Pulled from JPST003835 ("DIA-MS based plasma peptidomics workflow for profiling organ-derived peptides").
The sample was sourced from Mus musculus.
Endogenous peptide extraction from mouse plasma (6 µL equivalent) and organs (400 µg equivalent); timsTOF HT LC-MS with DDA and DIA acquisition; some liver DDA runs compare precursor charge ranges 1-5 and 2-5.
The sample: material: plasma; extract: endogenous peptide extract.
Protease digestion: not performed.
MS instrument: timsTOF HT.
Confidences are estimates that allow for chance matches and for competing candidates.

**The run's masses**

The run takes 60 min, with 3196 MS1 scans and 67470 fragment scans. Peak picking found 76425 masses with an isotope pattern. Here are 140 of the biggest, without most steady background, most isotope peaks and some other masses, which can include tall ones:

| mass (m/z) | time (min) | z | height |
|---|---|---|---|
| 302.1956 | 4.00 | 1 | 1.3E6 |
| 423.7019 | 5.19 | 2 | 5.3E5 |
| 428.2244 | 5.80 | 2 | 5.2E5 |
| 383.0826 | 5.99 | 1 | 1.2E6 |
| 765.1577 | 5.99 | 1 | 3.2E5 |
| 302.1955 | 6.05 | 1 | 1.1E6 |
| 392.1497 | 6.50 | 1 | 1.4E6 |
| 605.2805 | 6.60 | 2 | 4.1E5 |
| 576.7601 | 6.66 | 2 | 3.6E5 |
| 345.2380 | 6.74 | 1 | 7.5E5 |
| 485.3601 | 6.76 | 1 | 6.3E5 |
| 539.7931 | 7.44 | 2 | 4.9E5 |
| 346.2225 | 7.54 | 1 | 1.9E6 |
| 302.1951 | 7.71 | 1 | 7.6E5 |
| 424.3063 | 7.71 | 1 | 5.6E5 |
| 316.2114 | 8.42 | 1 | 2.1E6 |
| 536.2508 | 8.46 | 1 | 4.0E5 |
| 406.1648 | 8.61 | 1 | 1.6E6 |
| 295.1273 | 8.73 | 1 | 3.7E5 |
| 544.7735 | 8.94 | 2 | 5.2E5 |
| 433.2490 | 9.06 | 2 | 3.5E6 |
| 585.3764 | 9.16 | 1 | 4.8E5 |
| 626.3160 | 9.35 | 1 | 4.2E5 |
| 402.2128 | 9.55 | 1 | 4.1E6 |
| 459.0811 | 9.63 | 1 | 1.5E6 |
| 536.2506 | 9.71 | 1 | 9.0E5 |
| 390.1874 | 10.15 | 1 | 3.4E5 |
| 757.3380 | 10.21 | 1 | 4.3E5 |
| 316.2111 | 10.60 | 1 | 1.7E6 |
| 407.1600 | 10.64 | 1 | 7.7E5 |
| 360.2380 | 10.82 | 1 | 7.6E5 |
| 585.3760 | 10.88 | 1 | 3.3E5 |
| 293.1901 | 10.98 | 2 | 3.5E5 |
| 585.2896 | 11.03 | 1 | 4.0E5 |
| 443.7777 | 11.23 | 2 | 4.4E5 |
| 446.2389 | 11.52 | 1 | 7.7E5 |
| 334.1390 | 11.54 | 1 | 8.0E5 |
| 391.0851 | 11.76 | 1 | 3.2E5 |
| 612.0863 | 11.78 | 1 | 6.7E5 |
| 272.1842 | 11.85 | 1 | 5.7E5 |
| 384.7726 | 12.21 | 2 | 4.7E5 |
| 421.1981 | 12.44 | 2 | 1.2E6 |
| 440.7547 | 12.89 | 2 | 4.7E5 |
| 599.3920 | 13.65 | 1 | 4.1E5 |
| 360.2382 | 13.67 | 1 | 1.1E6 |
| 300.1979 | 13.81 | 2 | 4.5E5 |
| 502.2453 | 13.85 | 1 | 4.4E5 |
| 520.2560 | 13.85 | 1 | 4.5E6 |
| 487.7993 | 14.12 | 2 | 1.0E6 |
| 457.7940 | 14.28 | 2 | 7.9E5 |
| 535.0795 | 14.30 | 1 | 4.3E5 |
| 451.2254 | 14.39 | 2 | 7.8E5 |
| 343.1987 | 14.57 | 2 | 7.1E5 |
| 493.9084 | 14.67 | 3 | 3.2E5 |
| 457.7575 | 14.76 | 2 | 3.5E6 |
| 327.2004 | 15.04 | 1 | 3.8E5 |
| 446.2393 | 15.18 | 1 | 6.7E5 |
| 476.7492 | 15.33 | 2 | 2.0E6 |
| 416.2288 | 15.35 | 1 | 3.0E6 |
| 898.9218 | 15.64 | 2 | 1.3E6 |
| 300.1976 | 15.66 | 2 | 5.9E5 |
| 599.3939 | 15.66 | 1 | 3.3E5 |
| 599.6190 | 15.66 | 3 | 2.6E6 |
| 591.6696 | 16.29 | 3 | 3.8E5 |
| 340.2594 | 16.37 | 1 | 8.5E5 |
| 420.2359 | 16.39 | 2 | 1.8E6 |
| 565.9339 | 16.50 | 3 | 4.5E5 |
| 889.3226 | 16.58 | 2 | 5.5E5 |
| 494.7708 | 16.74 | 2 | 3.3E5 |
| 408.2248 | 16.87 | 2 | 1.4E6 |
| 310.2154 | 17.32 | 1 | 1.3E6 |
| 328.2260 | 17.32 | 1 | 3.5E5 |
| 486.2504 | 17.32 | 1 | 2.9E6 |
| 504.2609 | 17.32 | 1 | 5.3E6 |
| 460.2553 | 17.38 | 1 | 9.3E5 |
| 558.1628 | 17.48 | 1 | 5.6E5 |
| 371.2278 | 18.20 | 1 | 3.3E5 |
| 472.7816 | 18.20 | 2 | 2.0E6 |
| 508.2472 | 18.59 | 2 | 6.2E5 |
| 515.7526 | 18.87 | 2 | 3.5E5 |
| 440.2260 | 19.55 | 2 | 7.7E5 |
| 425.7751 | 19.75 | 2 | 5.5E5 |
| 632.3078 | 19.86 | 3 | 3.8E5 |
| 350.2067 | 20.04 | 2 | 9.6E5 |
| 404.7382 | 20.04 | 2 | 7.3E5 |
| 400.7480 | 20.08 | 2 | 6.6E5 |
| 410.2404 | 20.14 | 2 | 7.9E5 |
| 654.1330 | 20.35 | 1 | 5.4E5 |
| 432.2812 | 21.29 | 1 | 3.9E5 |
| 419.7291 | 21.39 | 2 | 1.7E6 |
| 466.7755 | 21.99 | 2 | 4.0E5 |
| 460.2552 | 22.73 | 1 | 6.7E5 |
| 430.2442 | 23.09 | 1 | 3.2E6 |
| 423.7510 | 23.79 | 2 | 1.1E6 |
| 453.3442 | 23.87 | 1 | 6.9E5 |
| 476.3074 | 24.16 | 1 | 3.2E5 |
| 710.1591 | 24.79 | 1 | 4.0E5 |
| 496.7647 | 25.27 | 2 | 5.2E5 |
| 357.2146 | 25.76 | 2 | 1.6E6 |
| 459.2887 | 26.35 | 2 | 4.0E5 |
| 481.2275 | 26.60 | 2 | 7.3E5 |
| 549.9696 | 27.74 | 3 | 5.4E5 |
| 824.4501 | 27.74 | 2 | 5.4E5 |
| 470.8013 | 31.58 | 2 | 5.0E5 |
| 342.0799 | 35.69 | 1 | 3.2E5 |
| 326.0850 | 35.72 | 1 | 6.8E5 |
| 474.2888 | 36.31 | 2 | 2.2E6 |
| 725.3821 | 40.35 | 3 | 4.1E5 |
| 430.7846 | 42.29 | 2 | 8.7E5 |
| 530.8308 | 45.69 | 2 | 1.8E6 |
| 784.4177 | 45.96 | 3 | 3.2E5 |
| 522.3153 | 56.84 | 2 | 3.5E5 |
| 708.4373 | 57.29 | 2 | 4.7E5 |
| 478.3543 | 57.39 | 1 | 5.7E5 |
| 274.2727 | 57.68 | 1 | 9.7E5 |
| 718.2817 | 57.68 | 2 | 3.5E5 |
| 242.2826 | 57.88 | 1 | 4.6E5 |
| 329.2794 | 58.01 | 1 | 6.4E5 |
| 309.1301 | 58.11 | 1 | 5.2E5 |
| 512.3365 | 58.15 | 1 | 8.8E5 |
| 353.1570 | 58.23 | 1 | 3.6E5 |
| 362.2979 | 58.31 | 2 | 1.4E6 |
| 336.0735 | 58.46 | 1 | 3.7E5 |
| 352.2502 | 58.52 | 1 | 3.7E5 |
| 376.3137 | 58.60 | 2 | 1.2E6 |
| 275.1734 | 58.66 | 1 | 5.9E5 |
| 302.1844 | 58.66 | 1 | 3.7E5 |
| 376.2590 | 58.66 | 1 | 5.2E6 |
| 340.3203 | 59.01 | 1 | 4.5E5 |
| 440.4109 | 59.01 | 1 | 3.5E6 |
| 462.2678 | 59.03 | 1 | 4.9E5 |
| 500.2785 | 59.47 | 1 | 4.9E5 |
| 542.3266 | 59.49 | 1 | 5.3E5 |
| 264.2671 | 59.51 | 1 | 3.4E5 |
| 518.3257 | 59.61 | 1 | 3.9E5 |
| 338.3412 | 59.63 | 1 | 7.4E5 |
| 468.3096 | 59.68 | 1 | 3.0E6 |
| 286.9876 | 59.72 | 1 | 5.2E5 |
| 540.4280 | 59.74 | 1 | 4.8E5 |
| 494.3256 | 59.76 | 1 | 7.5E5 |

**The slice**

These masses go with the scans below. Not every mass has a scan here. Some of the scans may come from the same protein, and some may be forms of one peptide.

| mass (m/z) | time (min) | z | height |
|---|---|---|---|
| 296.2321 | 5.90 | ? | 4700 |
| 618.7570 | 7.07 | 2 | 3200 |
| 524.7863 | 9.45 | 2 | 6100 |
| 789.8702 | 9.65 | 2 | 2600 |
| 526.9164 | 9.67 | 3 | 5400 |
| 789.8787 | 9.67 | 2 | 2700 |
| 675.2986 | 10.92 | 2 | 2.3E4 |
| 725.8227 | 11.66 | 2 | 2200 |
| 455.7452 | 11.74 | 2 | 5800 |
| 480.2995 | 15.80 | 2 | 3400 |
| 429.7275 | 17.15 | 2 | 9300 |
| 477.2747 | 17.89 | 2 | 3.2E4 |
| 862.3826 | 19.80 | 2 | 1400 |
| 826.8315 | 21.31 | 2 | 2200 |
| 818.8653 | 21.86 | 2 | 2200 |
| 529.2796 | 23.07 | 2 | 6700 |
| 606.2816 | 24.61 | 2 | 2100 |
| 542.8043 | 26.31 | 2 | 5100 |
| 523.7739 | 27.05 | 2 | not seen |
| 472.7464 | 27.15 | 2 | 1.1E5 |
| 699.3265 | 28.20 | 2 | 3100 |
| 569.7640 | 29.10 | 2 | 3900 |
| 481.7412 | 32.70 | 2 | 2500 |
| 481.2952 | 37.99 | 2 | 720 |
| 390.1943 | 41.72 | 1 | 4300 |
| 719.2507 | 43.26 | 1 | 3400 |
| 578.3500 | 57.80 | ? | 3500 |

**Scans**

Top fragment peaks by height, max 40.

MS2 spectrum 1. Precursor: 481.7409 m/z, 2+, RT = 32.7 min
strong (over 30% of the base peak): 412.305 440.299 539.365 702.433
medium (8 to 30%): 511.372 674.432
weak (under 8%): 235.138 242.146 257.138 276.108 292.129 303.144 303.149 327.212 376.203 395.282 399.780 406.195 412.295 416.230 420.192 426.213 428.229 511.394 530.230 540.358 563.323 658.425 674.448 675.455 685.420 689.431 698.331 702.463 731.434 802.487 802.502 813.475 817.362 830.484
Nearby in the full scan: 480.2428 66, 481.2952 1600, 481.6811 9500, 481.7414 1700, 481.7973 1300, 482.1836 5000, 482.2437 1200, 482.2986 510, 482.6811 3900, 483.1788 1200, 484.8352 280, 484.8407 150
Putative peptide: none found

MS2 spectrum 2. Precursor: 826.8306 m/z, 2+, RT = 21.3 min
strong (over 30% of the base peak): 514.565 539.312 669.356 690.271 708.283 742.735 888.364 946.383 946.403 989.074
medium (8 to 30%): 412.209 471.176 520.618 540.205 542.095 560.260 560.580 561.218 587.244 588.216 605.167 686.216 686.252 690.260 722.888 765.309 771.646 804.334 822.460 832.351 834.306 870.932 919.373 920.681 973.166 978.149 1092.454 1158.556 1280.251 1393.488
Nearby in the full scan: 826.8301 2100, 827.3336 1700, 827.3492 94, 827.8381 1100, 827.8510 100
Putative peptide: NETDTFGPGDDDEIQ 90%
Assignments:
| m/z | ion |
|---|---|
| 888.36 | y8 |
| 708.28 | b6 |
| 690.27 | b6-H2O |
| 765.31 | b7 |
| 561.22 | b5 |
| 1092.45 | y10 |

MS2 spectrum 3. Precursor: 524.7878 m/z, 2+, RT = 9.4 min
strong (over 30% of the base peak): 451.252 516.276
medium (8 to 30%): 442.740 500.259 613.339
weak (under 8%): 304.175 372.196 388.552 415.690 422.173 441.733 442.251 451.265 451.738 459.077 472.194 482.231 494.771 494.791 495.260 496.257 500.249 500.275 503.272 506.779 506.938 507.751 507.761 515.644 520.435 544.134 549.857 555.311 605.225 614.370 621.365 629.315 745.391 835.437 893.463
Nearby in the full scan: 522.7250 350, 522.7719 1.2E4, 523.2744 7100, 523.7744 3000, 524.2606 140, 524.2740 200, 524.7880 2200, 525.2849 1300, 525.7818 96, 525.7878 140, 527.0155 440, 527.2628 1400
Putative peptide: RGTGQLNRF 85%
Assignments:
| m/z | ion |
|---|---|
| 516.28 | precursor-NH3++ |
| 500.26 | b5 |
| 613.34 | b6 |
| 442.25 | b8++ |
| 304.18 | y2-H2O |
| 372.20 | b4 |
| 835.44 | y7 |

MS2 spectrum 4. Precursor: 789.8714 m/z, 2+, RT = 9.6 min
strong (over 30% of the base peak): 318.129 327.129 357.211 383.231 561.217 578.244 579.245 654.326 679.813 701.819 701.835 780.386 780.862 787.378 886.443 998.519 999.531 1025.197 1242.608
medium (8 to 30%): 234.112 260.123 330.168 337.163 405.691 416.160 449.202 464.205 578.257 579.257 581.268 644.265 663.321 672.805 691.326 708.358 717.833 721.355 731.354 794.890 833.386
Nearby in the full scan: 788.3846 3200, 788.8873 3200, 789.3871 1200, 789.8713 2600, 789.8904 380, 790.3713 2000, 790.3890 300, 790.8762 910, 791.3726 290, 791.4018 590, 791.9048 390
Putative peptide: KLDGPEEAECTKTGT 60%
Assignments:
| m/z | ion |
|---|---|
| 780.86 | precursor-H2O++ |
| 357.21 | b3 |
| 701.84 | b13++ |
| 405.69 | y8++ |
| 260.12 | y3-H2O |
| 578.26 | b11-H2O++ |

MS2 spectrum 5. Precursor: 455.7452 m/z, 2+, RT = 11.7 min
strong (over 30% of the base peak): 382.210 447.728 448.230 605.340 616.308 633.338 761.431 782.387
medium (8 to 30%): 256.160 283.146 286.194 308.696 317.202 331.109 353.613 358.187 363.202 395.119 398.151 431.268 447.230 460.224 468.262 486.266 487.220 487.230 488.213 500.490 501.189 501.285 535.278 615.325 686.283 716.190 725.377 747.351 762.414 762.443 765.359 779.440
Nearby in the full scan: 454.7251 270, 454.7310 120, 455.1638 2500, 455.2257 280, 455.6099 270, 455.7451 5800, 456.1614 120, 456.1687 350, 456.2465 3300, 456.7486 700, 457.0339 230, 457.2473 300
Putative peptide: KGVNSFKM 99%
Assignments:
| m/z | ion |
|---|---|
| 633.34 | b6 |
| 782.39 | y7 |
| 761.43 | b7 |
| 605.34 | a6 |
| 382.21 | b4-NH3 |
| 616.31 | b6-NH3 |
| 447.23 | precursor-NH3++ |
| 486.27 | b5 |
| 765.36 | y7-NH3 |
| 468.26 | b5-H2O |
| 615.33 | b6-H2O |
| 363.20 | internal SFK |

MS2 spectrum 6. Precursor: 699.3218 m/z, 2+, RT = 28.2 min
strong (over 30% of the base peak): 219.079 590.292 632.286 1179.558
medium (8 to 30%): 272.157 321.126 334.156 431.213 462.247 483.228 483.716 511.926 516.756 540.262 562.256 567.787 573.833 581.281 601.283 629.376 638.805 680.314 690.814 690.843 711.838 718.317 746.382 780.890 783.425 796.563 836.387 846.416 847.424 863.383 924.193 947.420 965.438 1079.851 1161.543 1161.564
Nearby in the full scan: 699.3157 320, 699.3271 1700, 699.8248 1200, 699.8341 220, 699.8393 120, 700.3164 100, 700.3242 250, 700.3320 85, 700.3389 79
Putative peptide: FWKTDASELTPC 99%
Assignments:
| m/z | ion |
|---|---|
| 219.08 | y2 |
| 590.29 | b10++ |
| 1179.56 | b10 |
| 965.44 | b8 |
| 1161.56 | b10-H2O |
| 334.16 | b2 |
| 690.81 | precursor-NH3++ |
| 638.81 | b11++ |
| 462.25 | b3 |
| 562.26 | y5 |
| 431.21 | internal SELT |
| 947.42 | b8-H2O |
| 836.39 | b7 |
| 581.28 | b10-H2O++ |
| 483.23 | b8++ |

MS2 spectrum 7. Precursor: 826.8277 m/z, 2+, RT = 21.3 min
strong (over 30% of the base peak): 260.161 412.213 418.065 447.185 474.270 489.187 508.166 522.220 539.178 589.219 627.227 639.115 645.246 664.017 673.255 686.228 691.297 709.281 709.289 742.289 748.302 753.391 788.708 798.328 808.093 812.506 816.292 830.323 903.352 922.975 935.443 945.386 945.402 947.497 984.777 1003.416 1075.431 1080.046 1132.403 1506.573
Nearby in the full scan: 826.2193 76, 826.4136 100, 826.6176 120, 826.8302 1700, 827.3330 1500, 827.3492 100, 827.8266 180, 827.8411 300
Putative peptide: NETDTFGPGDDDEIQ 60%
Assignments:
| m/z | ion |
|---|---|
| 260.16 | y2 |
| 945.39 | y9 |
| 1075.43 | y10-NH3 |
| 1506.57 | b14 |
| 1132.40 | b11-NH3 |

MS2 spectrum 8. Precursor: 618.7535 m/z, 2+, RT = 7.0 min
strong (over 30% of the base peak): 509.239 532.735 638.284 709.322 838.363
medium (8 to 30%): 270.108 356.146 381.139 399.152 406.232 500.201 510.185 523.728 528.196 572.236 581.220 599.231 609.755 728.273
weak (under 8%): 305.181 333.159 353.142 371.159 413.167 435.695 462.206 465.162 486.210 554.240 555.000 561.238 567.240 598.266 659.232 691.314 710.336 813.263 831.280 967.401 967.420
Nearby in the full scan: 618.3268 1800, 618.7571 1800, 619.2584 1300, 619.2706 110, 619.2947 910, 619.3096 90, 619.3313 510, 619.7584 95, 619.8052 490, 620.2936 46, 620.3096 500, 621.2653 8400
Putative peptide: DGPEEAECTKTG 99%
Assignments:
| m/z | ion |
|---|---|
| 532.74 | y10++ |
| 709.32 | y7 |
| 509.24 | y5 |
| 638.28 | y6 |
| 838.36 | y8 |
| 399.15 | b4 |
| 528.20 | b5 |
| 510.19 | b5-H2O |
| 599.23 | b6 |
| 523.73 | y10-H2O++ |
| 270.11 | b3 |
| 581.22 | b6-H2O |
| 572.24 | b11-H2O++ |
| 381.14 | b4-H2O |
| 356.15 | internal PEE |
| 609.76 | precursor-H2O++ |
| 728.27 | b7 |
| 406.23 | y4 |
| 500.20 | a5 |
| 371.16 | a4 |
| 413.17 | internal GPEE |
| 333.16 | internal CTK |
| 305.18 | y3 |
| 659.23 | internal PEEAEC |
| 813.26 | b8-H2O |
| 831.28 | b8 |
| 561.24 | y11++ |
| 691.31 | y7-H2O |
| 967.40 | y9 |

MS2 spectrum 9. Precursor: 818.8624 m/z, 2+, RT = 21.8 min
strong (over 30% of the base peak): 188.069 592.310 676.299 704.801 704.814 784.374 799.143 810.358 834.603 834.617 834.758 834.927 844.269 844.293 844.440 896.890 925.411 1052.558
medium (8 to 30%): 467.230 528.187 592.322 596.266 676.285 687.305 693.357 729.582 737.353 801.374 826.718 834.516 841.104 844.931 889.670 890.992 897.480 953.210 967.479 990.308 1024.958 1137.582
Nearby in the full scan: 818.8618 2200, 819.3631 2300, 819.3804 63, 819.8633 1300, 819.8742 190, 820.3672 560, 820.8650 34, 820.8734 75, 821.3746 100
Putative peptide: LDGPEEAECTKTGTW 90%
Assignments:
| m/z | ion |
|---|---|
| 925.41 | y8 |
| 810.36 | precursor-NH3++ |
| 676.30 | y12++ |
| 704.80 | y13++ |
| 592.31 | y5 |
| 693.36 | y6 |

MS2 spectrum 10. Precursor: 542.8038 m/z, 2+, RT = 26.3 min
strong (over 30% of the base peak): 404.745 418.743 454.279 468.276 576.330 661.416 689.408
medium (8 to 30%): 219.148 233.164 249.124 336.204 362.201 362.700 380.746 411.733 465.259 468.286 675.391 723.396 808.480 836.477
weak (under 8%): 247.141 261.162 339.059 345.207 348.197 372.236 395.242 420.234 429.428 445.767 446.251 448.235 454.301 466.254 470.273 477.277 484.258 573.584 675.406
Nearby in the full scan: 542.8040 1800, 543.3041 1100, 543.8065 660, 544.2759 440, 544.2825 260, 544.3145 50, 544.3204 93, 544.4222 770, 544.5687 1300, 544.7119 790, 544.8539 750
Putative peptide: RGAYKIFVM 98%
Assignments:
| m/z | ion |
|---|---|
| 576.33 | b5 |
| 418.74 | b7++ |
| 689.41 | b6 |
| 661.42 | a6 |
| 468.28 | b8++ |
| 836.48 | b7 |
| 808.48 | a7 |
| 336.20 | b6-H2O++ |
| 249.12 | y2 |
| 420.23 | a4 |
| 345.21 | b6++ |
| 448.24 | b4 |

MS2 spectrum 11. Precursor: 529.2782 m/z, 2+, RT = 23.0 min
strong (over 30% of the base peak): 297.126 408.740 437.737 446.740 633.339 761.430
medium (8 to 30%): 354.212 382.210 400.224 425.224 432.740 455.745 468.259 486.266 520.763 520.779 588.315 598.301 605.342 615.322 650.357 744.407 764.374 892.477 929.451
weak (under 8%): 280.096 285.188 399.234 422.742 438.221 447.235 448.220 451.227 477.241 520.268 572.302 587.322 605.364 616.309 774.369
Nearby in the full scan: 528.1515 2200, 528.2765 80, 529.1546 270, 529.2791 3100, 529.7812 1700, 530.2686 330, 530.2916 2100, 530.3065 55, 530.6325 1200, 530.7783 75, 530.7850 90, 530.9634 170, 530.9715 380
Relative to scan 5, the neutral mass is about 147.07 Da heavier. The peaks in common include that scan's b5, b6 and b7. Shifted by that mass: scan 5's y7 to 929.45 (y8 here).
Putative peptide: KGVNSFKMF 99%
Assignments:
| m/z | ion |
|---|---|
| 761.43 | b7 |
| 633.34 | b6 |
| 446.74 | b8++ |
| 297.13 | y2 |
| 437.74 | b8-H2O++ |
| 425.22 | y3 |
| 929.45 | y8 |
| 615.32 | b6-H2O |
| 605.34 | a6 |
| 486.27 | b5 |
| 468.26 | b5-H2O |
| 744.41 | b7-NH3 |
| 520.76 | precursor-NH3++ |
| 892.48 | b8 |
| 382.21 | b4-NH3 |
| 438.22 | b8-NH3++ |
| 448.22 | internal VNSF |
| 520.27 | precursor-H2O++ |
| 572.30 | y4 |
| 616.31 | b6-NH3 |
| 399.23 | b4 |
| 285.19 | b3 |

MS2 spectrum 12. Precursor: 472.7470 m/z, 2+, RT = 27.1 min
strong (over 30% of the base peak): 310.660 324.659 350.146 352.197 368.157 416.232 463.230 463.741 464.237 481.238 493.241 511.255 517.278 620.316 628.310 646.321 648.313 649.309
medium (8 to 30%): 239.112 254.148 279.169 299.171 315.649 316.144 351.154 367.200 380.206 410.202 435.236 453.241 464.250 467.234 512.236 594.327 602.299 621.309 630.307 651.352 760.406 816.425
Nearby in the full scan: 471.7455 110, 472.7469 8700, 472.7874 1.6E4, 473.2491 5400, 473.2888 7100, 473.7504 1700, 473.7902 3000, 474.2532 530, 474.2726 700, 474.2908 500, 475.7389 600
Putative peptide: QGIETHLF 98%
Assignments:
| m/z | ion |
|---|---|
| 646.32 | y5 |
| 517.28 | y4 |
| 628.31 | y5-H2O |
| 350.15 | internal ETH-H2O |
| 648.31 | b6-H2O |
| 324.66 | b6-H2O++ |
| 416.23 | y3 |
| 368.16 | internal ETH |
| 481.24 | internal IETH |
| 352.20 | internal THL |
| 511.26 | b5-H2O |
| 464.24 | precursor-NH3++ |
| 463.74 | precursor-H2O++ |
| 279.17 | y2 |
| 816.43 | y7 |
| 299.17 | b3 |
| 512.24 | b5-NH3 |
| 410.20 | b4-H2O |
| 380.21 | y6++ |

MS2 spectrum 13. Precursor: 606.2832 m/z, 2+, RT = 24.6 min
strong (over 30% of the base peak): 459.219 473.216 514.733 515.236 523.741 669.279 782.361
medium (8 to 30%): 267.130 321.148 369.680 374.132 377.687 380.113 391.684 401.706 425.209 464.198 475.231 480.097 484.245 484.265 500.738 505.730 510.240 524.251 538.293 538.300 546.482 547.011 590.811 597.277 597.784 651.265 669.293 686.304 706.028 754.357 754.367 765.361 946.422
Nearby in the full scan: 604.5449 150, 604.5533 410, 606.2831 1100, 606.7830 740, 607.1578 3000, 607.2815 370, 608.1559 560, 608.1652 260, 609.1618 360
Putative peptide: EDMRHLYTF 98%
Assignments:
| m/z | ion |
|---|---|
| 669.28 | b5 |
| 782.36 | b6 |
| 523.74 | b8++ |
| 473.22 | b7++ |
| 515.24 | b8-H2O++ 13C |
| 514.73 | b8-H2O++ |
| 391.68 | b6++ |
| 484.25 | y7++ |
| 651.27 | b5-H2O |
| 754.37 | a6 |
| 538.29 | internal MRHL |
| 597.28 | precursor-H2O++ |
| 425.21 | internal MRH |

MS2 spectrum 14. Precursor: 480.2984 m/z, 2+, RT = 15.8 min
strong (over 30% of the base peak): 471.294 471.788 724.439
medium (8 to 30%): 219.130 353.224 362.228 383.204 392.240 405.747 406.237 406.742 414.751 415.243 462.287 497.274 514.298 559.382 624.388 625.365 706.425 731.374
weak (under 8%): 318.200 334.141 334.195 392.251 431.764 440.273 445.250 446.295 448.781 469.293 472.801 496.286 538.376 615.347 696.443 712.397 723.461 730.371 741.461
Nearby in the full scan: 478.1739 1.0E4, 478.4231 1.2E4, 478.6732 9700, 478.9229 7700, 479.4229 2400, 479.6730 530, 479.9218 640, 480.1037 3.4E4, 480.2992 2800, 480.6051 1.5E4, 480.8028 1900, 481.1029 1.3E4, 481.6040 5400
Putative peptide: QGSKLKVSL 99%
Assignments:
| m/z | ion |
|---|---|
| 471.79 | precursor-NH3++ |
| 471.29 | precursor-H2O++ |
| 724.44 | b7-NH3 |
| 362.23 | b7-H2O++ |
| 497.27 | b5-NH3 |
| 219.13 | y2 |
| 405.75 | b8-H2O++ |
| 625.37 | b6-NH3 |
| 559.38 | y5 |
| 406.24 | b8-NH3++ |
| 414.75 | b8++ |
| 383.20 | b4-H2O |
| 624.39 | b6-H2O |
| 514.30 | b5 |
| 318.20 | y3 |
| 496.29 | b5-H2O |
| 741.46 | b7 |
| 723.46 | b7-H2O |
| 446.30 | y4 |

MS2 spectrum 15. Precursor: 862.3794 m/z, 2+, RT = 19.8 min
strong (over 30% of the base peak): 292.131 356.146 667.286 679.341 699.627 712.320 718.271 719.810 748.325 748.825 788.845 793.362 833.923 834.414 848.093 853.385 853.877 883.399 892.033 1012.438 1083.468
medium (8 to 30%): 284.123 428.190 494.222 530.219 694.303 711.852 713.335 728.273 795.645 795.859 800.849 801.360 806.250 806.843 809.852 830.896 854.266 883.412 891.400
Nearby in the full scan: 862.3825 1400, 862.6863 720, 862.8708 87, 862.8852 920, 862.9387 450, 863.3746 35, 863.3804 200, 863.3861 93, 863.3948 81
Against scan 9, the neutral mass is about 87.03 Da heavier. Shifted by that mass, divided by the ion's charge: that scan's y5 to 679.34 (y6 here), y8 to 1012.44 (y9 here), y12++ to 719.81 (y13++ here), y13++ to 748.33 (y14++ here).
Putative peptide: LDGPEEAECTKTGTWS 99%
Assignments:
| m/z | ion |
|---|---|
| 719.81 | y13++ |
| 748.83 | y14++ 13C |
| 748.33 | y14++ |
| 1012.44 | y9 |
| 853.88 | precursor-NH3++ |
| 292.13 | y2 |
| 712.32 | b7 |
| 679.34 | y6 |
| 853.39 | precursor-H2O++ |
| 1083.47 | y10 |
| 883.40 | y8 |
| 356.15 | internal PEE |
| 800.85 | b15-H2O++ |
| 809.85 | b15++ |
| 494.22 | b5-H2O |
| 284.12 | internal GPE |
| 694.30 | b7-H2O |

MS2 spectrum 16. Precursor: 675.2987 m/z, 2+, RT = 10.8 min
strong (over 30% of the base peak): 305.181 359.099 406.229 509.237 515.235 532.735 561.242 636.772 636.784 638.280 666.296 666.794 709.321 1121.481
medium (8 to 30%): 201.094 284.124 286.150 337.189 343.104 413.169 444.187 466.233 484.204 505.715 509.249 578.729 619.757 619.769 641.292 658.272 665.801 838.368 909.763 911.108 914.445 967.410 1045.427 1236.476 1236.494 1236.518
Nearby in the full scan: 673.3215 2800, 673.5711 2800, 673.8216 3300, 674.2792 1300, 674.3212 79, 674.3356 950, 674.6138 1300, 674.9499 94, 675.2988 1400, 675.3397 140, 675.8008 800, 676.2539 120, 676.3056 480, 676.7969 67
Compared with scan 8, this peptide measures about 113.09 Da heavier. Shared peaks include that scan's y4, y5, y6, y7, y8, y9, y10++ and y11++.
Putative peptide: LDGPEEAECTKTG 99%
Assignments:
| m/z | ion |
|---|---|
| 561.24 | y11++ |
| 709.32 | y7 |
| 532.74 | y10++ |
| 666.79 | precursor-NH3++ |
| 638.28 | y6 |
| 305.18 | y3 |
| 666.30 | precursor-H2O++ |
| 1121.48 | y11 |
| 509.24 | y5 |
| 406.23 | y4 |
| 838.37 | y8 |
| 1045.43 | b10 |
| 967.41 | y9 |
| 1236.49 | y12 |
| 413.17 | internal GPEE |
| 484.20 | y9++ |
| 284.12 | internal GPE |

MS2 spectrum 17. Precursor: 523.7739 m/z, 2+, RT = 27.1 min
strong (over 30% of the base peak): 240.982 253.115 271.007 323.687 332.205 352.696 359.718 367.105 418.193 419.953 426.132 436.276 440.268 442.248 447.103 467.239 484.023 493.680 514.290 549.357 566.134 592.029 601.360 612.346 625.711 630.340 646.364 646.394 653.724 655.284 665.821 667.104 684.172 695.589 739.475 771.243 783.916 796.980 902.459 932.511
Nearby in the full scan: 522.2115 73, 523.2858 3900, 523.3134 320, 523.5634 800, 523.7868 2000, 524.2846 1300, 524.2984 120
Putative peptide: KGLHLNMSF 25% / NVLESIEGVS 10%
Different peptides fit this precursor.
Assignments for the leading candidate:
| m/z | ion |
|---|---|
| 332.21 | b6++ |
| 323.69 | b6-NH3++ |
| 549.36 | b5 |
| 253.12 | y2 |
| 646.36 | b6-NH3 |

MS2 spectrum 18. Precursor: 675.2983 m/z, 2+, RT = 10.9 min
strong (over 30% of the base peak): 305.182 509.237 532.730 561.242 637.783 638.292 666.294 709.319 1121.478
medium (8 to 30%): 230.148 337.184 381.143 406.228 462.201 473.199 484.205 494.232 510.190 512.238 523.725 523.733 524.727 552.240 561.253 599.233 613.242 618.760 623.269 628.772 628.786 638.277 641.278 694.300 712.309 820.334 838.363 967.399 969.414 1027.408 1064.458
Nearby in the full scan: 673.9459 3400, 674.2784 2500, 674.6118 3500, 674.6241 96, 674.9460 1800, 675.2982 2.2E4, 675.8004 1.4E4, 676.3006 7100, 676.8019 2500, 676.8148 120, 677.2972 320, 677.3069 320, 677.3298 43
The same precursor as scan 16 and at about the same time. Shared peaks include scan 16's y6, y7, y8, y9, y9++, y10++, y11 and y11++.
Putative peptide: LDGPEEAECTKTG 99%
Assignments:
| m/z | ion |
|---|---|
| 561.24 | y11++ |
| 709.32 | y7 |
| 509.24 | y5 |
| 532.73 | y10++ |
| 666.29 | precursor-H2O++ |
| 1121.48 | y11 |
| 305.18 | y3 |
| 637.78 | b12++ |
| 406.23 | y4 |
| 641.28 | b6 |
| 638.28 | y6 |
| 552.24 | y11-H2O++ |
| 618.76 | y12++ |
| 838.36 | y8 |
| 967.40 | y9 |
| 484.21 | y9++ |
| 512.24 | b5 |
| 628.77 | b12-H2O++ |
| 523.73 | y10-H2O++ |
| 623.27 | b6-H2O |
| 230.15 | internal TK |
| 462.20 | internal ECTK |
| 712.31 | b7 |
| 1064.46 | y10 |
| 694.30 | b7-H2O |
| 494.23 | b5-H2O |
| 1027.41 | b10-H2O |

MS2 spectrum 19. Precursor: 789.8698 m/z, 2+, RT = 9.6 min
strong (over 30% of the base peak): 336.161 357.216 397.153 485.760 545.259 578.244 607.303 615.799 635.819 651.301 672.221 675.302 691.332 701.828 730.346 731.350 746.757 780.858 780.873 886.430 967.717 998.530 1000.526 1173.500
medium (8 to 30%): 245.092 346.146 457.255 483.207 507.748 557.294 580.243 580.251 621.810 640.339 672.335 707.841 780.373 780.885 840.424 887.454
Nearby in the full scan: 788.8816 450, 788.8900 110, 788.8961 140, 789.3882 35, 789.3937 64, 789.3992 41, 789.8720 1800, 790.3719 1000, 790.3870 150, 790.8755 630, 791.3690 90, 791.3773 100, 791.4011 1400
Putative peptide: KLDGPEEAECTKTGT 99%
Assignments:
| m/z | ion |
|---|---|
| 578.24 | b11-H2O++ |
| 780.86 | precursor-H2O++ |
| 730.35 | b14++ |
| 1173.50 | b11 |
| 357.22 | b3 |
| 651.30 | b12++ |
| 701.83 | b13++ |
| 840.42 | b8 |
| 640.34 | b6 |

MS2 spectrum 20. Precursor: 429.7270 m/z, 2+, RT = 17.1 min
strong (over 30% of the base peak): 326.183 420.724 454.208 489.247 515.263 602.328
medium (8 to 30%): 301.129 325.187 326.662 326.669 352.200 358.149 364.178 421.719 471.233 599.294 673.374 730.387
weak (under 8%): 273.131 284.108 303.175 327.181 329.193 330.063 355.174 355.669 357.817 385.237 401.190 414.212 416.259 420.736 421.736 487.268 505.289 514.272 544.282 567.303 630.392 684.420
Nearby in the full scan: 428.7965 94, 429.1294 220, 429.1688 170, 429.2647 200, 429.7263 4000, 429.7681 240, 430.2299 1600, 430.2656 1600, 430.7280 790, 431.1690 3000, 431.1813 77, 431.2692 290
Putative peptide: QGAIYHGL 99%
Assignments:
| m/z | ion |
|---|---|
| 489.25 | y4 |
| 326.18 | y3 |
| 515.26 | b5-H2O |
| 420.72 | precursor-H2O++ |
| 602.33 | y5 |
| 352.20 | b4-H2O |
| 301.13 | internal YH |
| 673.37 | y6 |
| 730.39 | y7 |
| 471.23 | y4-H2O |
| 358.15 | internal YHG |
| 364.18 | b7++ |
| 326.66 | b6-H2O++ |
| 414.21 | internal IYH |
| 355.17 | b7-H2O++ |
| 355.67 | b7-NH3++ |

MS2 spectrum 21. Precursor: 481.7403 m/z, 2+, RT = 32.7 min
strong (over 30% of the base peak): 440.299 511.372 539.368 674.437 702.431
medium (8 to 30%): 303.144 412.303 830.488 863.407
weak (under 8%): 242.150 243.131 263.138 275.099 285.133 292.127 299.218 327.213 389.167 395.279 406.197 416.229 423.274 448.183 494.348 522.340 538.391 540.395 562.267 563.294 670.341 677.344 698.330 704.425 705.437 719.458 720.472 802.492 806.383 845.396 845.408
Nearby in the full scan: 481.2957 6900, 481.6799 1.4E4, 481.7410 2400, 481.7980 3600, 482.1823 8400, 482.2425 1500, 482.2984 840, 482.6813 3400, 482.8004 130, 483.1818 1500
Putative peptide: VGENFIHF 90%
Assignments:
| m/z | ion |
|---|---|
| 863.41 | y7 |
| 303.14 | y2 |
| 416.23 | y3 |
| 806.38 | y6 |
| 845.40 | y7-H2O |
| 677.34 | y5 |
| 563.29 | y4 |
| 285.13 | y2-H2O |

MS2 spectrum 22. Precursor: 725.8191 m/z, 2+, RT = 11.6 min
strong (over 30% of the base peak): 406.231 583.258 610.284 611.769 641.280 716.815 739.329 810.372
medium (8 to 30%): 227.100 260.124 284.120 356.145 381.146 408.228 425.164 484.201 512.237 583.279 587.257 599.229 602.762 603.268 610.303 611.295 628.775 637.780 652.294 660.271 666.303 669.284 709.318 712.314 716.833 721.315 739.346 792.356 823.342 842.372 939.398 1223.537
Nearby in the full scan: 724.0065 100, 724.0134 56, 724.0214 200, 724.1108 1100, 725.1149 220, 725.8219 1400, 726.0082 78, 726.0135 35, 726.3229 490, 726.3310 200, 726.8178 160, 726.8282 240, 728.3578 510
Against scan 16, this peptide measures about 101.04 Da heavier. Shifted by that mass: that scan's y3 to 406.23 (y4 here), y5 to 610.28 (y6 here), y6 to 739.33 (y7 here), y7 to 810.37 (y8 here), y8 to 939.40 (y9 here).
Putative peptide: LDGPEEAECTKTGT 99%
Assignments:
| m/z | ion |
|---|---|
| 810.37 | y8 |
| 611.77 | y12++ |
| 583.26 | y11++ |
| 739.33 | y7 |
| 716.82 | precursor-H2O++ |
| 610.28 | y6 |
| 641.28 | b6 |
| 406.23 | y4 |
| 669.28 | y13++ |
| 260.12 | y3-H2O |
| 721.32 | y7-H2O |
| 712.31 | b7 |
| 512.24 | b5 |
| 356.15 | internal PEE |
| 603.27 | y12-H2O++ 13C |
| 792.36 | y8-H2O |
| 602.76 | y12-H2O++ |
| 660.27 | y13-H2O++ |
| 666.30 | b13++ |
| 628.78 | b12-H2O++ |
| 823.34 | b8-H2O |
| 637.78 | b12++ |
| 939.40 | y9 |
| 587.26 | b11++ |

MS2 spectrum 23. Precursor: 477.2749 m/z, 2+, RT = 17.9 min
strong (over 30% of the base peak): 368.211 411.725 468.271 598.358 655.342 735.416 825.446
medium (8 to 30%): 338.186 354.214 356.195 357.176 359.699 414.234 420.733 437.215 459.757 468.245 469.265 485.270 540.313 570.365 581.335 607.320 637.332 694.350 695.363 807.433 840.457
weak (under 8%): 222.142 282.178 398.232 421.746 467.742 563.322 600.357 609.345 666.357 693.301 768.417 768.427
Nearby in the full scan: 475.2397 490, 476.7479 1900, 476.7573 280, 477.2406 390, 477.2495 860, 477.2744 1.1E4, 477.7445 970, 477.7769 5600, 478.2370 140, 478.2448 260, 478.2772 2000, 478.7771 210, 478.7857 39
Putative peptide: KGIDAIHSI 99%
Assignments:
| m/z | ion |
|---|---|
| 598.36 | b6 |
| 825.45 | y8 |
| 468.27 | precursor-H2O++ |
| 735.42 | b7 |
| 368.21 | b7++ |
| 655.34 | y6 |
| 411.73 | b8++ |
| 356.20 | y3 |
| 485.27 | b5 |
| 338.19 | y3-H2O |
| 414.23 | b4 |
| 359.70 | b7-NH3++ |
| 570.37 | a6 |
| 437.22 | internal DAIH |
| 807.43 | y8-H2O |
| 540.31 | y5 |
| 357.18 | internal GIDA |
| 637.33 | y6-H2O |
| 468.25 | b5-NH3 |
| 581.34 | b6-NH3 |
| 768.43 | y7 |
| 282.18 | b3-NH3 |

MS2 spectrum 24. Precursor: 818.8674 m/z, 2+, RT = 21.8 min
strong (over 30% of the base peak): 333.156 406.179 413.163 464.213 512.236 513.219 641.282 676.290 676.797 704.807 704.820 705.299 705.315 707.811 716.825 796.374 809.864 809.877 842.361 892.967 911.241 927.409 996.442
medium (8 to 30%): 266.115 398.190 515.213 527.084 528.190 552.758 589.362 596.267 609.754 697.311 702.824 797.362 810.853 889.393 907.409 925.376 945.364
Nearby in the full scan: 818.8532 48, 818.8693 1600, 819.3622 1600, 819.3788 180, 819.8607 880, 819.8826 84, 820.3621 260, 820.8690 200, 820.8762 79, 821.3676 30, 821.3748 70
Relative to scan 15, the neutral mass is about 87.02 Da lighter. Moved by the same mass, divided by the ion's charge: scan 15's y8 to 796.37 (y7 here), y10 to 996.44 (y9 here), y13++ to 676.29 (y12++ here), y14++ to 704.81 (y13++ here).
Putative peptide: LDGPEEAECTKTGTW 99%
Assignments:
| m/z | ion |
|---|---|
| 676.80 | y12++ 13C |
| 796.37 | y7 |
| 676.29 | y12++ |
| 809.86 | precursor-H2O++ |
| 464.21 | y4 |
| 996.44 | y9 |
| 512.24 | b5 |
| 707.81 | b14-H2O++ |
| 716.83 | b14++ |
| 641.28 | b6 |
| 705.32 | y13++ 13C |
| 704.81 | y13++ |
| 907.41 | y8-H2O |

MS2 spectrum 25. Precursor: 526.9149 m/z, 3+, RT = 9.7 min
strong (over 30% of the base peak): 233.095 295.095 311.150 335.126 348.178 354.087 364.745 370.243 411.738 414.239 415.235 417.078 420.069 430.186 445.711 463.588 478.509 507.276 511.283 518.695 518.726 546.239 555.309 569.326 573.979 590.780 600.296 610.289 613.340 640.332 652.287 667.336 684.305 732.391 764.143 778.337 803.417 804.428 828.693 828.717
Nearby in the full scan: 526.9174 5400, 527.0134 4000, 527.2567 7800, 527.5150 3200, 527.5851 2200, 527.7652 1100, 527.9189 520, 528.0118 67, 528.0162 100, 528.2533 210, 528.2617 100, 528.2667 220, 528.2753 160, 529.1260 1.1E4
Putative peptide: KLDGPEEAECTKTGT 90%
Assignments:
| m/z | ion |
|---|---|
| 414.24 | b4 |
| 640.33 | b6 |
| 610.29 | y6 |
| 507.28 | y5 |
| 511.28 | b5 |

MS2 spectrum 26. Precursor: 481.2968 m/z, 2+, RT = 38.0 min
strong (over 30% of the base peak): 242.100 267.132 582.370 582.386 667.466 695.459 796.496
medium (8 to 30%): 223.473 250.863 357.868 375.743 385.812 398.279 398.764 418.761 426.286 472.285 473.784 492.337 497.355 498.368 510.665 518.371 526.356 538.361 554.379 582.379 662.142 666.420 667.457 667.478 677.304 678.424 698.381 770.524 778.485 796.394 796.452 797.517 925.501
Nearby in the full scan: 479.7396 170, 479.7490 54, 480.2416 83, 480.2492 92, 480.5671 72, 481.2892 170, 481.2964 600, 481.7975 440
Putative peptide: RGLVVGITF 85%
Assignments:
| m/z | ion |
|---|---|
| 695.46 | b7 |
| 267.13 | y2 |
| 582.37 | b6 |
| 796.50 | b8 |
| 472.29 | precursor-H2O++ |
| 667.46 | a7 |
| 426.29 | b4 |
| 778.49 | b8-H2O |
| 554.38 | a6 |
| 678.42 | b7-NH3 |

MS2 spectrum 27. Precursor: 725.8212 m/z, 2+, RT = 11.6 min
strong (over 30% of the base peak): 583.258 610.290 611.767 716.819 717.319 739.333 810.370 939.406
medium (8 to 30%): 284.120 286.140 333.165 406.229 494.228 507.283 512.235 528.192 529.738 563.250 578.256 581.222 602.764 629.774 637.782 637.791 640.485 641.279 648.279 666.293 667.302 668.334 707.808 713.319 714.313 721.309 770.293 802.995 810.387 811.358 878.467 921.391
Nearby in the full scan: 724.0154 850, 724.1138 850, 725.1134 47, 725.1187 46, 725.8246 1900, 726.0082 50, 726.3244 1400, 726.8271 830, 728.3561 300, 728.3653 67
Same precursor as scan 22 and at about the same time. The peaks in common include scan 22's b13++, y4, y6, y7, y8, y9, y11++ and y12++.
Putative peptide: LDGPEEAECTKTGT 99%
Assignments:
| m/z | ion |
|---|---|
| 611.77 | y12++ |
| 810.37 | y8 |
| 583.26 | y11++ |
| 717.32 | precursor-NH3++ |
| 610.29 | y6 |
| 739.33 | y7 |
| 939.41 | y9 |
| 716.82 | precursor-H2O++ |
| 641.28 | b6 |
| 602.76 | y12-H2O++ |
| 406.23 | y4 |
| 494.23 | b5-H2O |
| 666.29 | b13++ |
| 507.28 | y5 |
| 578.26 | b11-H2O++ |
| 512.24 | b5 |
| 286.14 | b3 |
| 637.78 | b12++ |
| 721.31 | y7-H2O |
| 921.39 | y9-H2O |

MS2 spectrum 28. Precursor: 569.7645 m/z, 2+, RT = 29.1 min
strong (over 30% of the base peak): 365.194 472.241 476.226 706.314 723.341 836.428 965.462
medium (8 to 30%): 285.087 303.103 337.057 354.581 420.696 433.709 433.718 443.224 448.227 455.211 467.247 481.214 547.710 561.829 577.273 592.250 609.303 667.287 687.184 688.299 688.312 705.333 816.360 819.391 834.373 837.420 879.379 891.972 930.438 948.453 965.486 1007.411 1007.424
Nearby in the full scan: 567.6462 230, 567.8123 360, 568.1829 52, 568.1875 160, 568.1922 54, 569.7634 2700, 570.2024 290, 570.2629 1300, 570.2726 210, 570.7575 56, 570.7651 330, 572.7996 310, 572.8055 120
Putative peptide: [Acetyl]-MEINHPDQL 99%
Assignments:
| m/z | ion |
|---|---|
| 723.34 | y6 |
| 472.24 | y4 |
| 836.43 | y7 |
| 706.31 | y6-NH3 |
| 965.46 | y8 |
| 365.19 | internal INH |
| 303.10 | b2 |
| 609.30 | y5 |
| 1007.42 | b8 |
| 667.29 | b5 |
| 948.45 | y8-NH3 |
| 285.09 | b2-H2O |
| 705.33 | y6-H2O |
| 819.39 | y7-NH3 |
| 455.21 | y4-NH3 |
| 879.38 | b7 |

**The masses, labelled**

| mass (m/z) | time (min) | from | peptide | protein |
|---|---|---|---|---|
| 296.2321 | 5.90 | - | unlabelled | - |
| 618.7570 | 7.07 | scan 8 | DGPEEAECTKTG | Apoh |
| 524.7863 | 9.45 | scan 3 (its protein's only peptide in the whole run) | RGTGQLNRF | Klhdc10 (rests on one peptide) |
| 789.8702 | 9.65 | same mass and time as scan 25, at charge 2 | KLDGPEEAECTKTGT | Apoh |
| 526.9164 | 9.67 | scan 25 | KLDGPEEAECTKTGT | Apoh |
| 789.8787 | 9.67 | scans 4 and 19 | KLDGPEEAECTKTGT | Apoh |
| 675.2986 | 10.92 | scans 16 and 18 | LDGPEEAECTKTG | Apoh |
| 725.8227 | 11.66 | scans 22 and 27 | LDGPEEAECTKTGT | Apoh |
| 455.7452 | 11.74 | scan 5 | KGVNSFKM | Dpys |
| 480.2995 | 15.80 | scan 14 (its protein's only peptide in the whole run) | QGSKLKVSL | Ewsr1 (rests on one peptide) |
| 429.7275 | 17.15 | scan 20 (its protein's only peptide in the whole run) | QGAIYHGL | Afdn (rests on one peptide) |
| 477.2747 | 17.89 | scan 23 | KGIDAIHSI | Bltp3b |
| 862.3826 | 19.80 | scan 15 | LDGPEEAECTKTGTWS | Apoh |
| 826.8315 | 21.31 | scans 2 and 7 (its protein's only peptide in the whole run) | NETDTFGPGDDDEIQ | Eif1ax (or a close relative) (rests on one peptide) |
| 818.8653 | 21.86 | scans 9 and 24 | LDGPEEAECTKTGTW | Apoh |
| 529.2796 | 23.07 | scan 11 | KGVNSFKMF | Dpys |
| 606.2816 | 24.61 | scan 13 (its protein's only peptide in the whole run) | EDMRHLYTF | Trim7 (rests on one peptide) |
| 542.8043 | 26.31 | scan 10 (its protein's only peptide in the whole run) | RGAYKIFVM | Prpsap2 (rests on one peptide) |
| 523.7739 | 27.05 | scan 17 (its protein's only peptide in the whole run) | KGLHLNMSF (only a guess) | Ephx1, if the peptide is right (rests on one peptide) |
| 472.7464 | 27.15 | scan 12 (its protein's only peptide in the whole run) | QGIETHLF | Sntb1 (rests on one peptide) |
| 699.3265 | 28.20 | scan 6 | FWKTDASELTPC | Apoh |
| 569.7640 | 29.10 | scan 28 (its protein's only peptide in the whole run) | [Acetyl]-MEINHPDQL | Txlnb (rests on one peptide) |
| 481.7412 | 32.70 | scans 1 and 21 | VGENFIHF | Cpt1a |
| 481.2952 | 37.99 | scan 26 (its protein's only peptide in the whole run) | RGLVVGITF | Kptn (rests on one peptide) |
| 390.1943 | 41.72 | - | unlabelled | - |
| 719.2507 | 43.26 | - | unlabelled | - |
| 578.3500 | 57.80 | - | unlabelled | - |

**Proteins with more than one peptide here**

- Scans 5 and 11: 2 peptides of Dihydropyrimidinase (Dpys, Q9EQF5). These scans cover residues 153-161 of its 519 residues.
- Scans 6, 8, 9, 15, 16, 18, 19, 22, 24, 25 and 27: 7 peptides of Beta-2-glycoprotein 1 (Apoh, Q01339). These scans cover residues 239-255 and 334-345 of its 345 residues. Scan 4 may belong here too.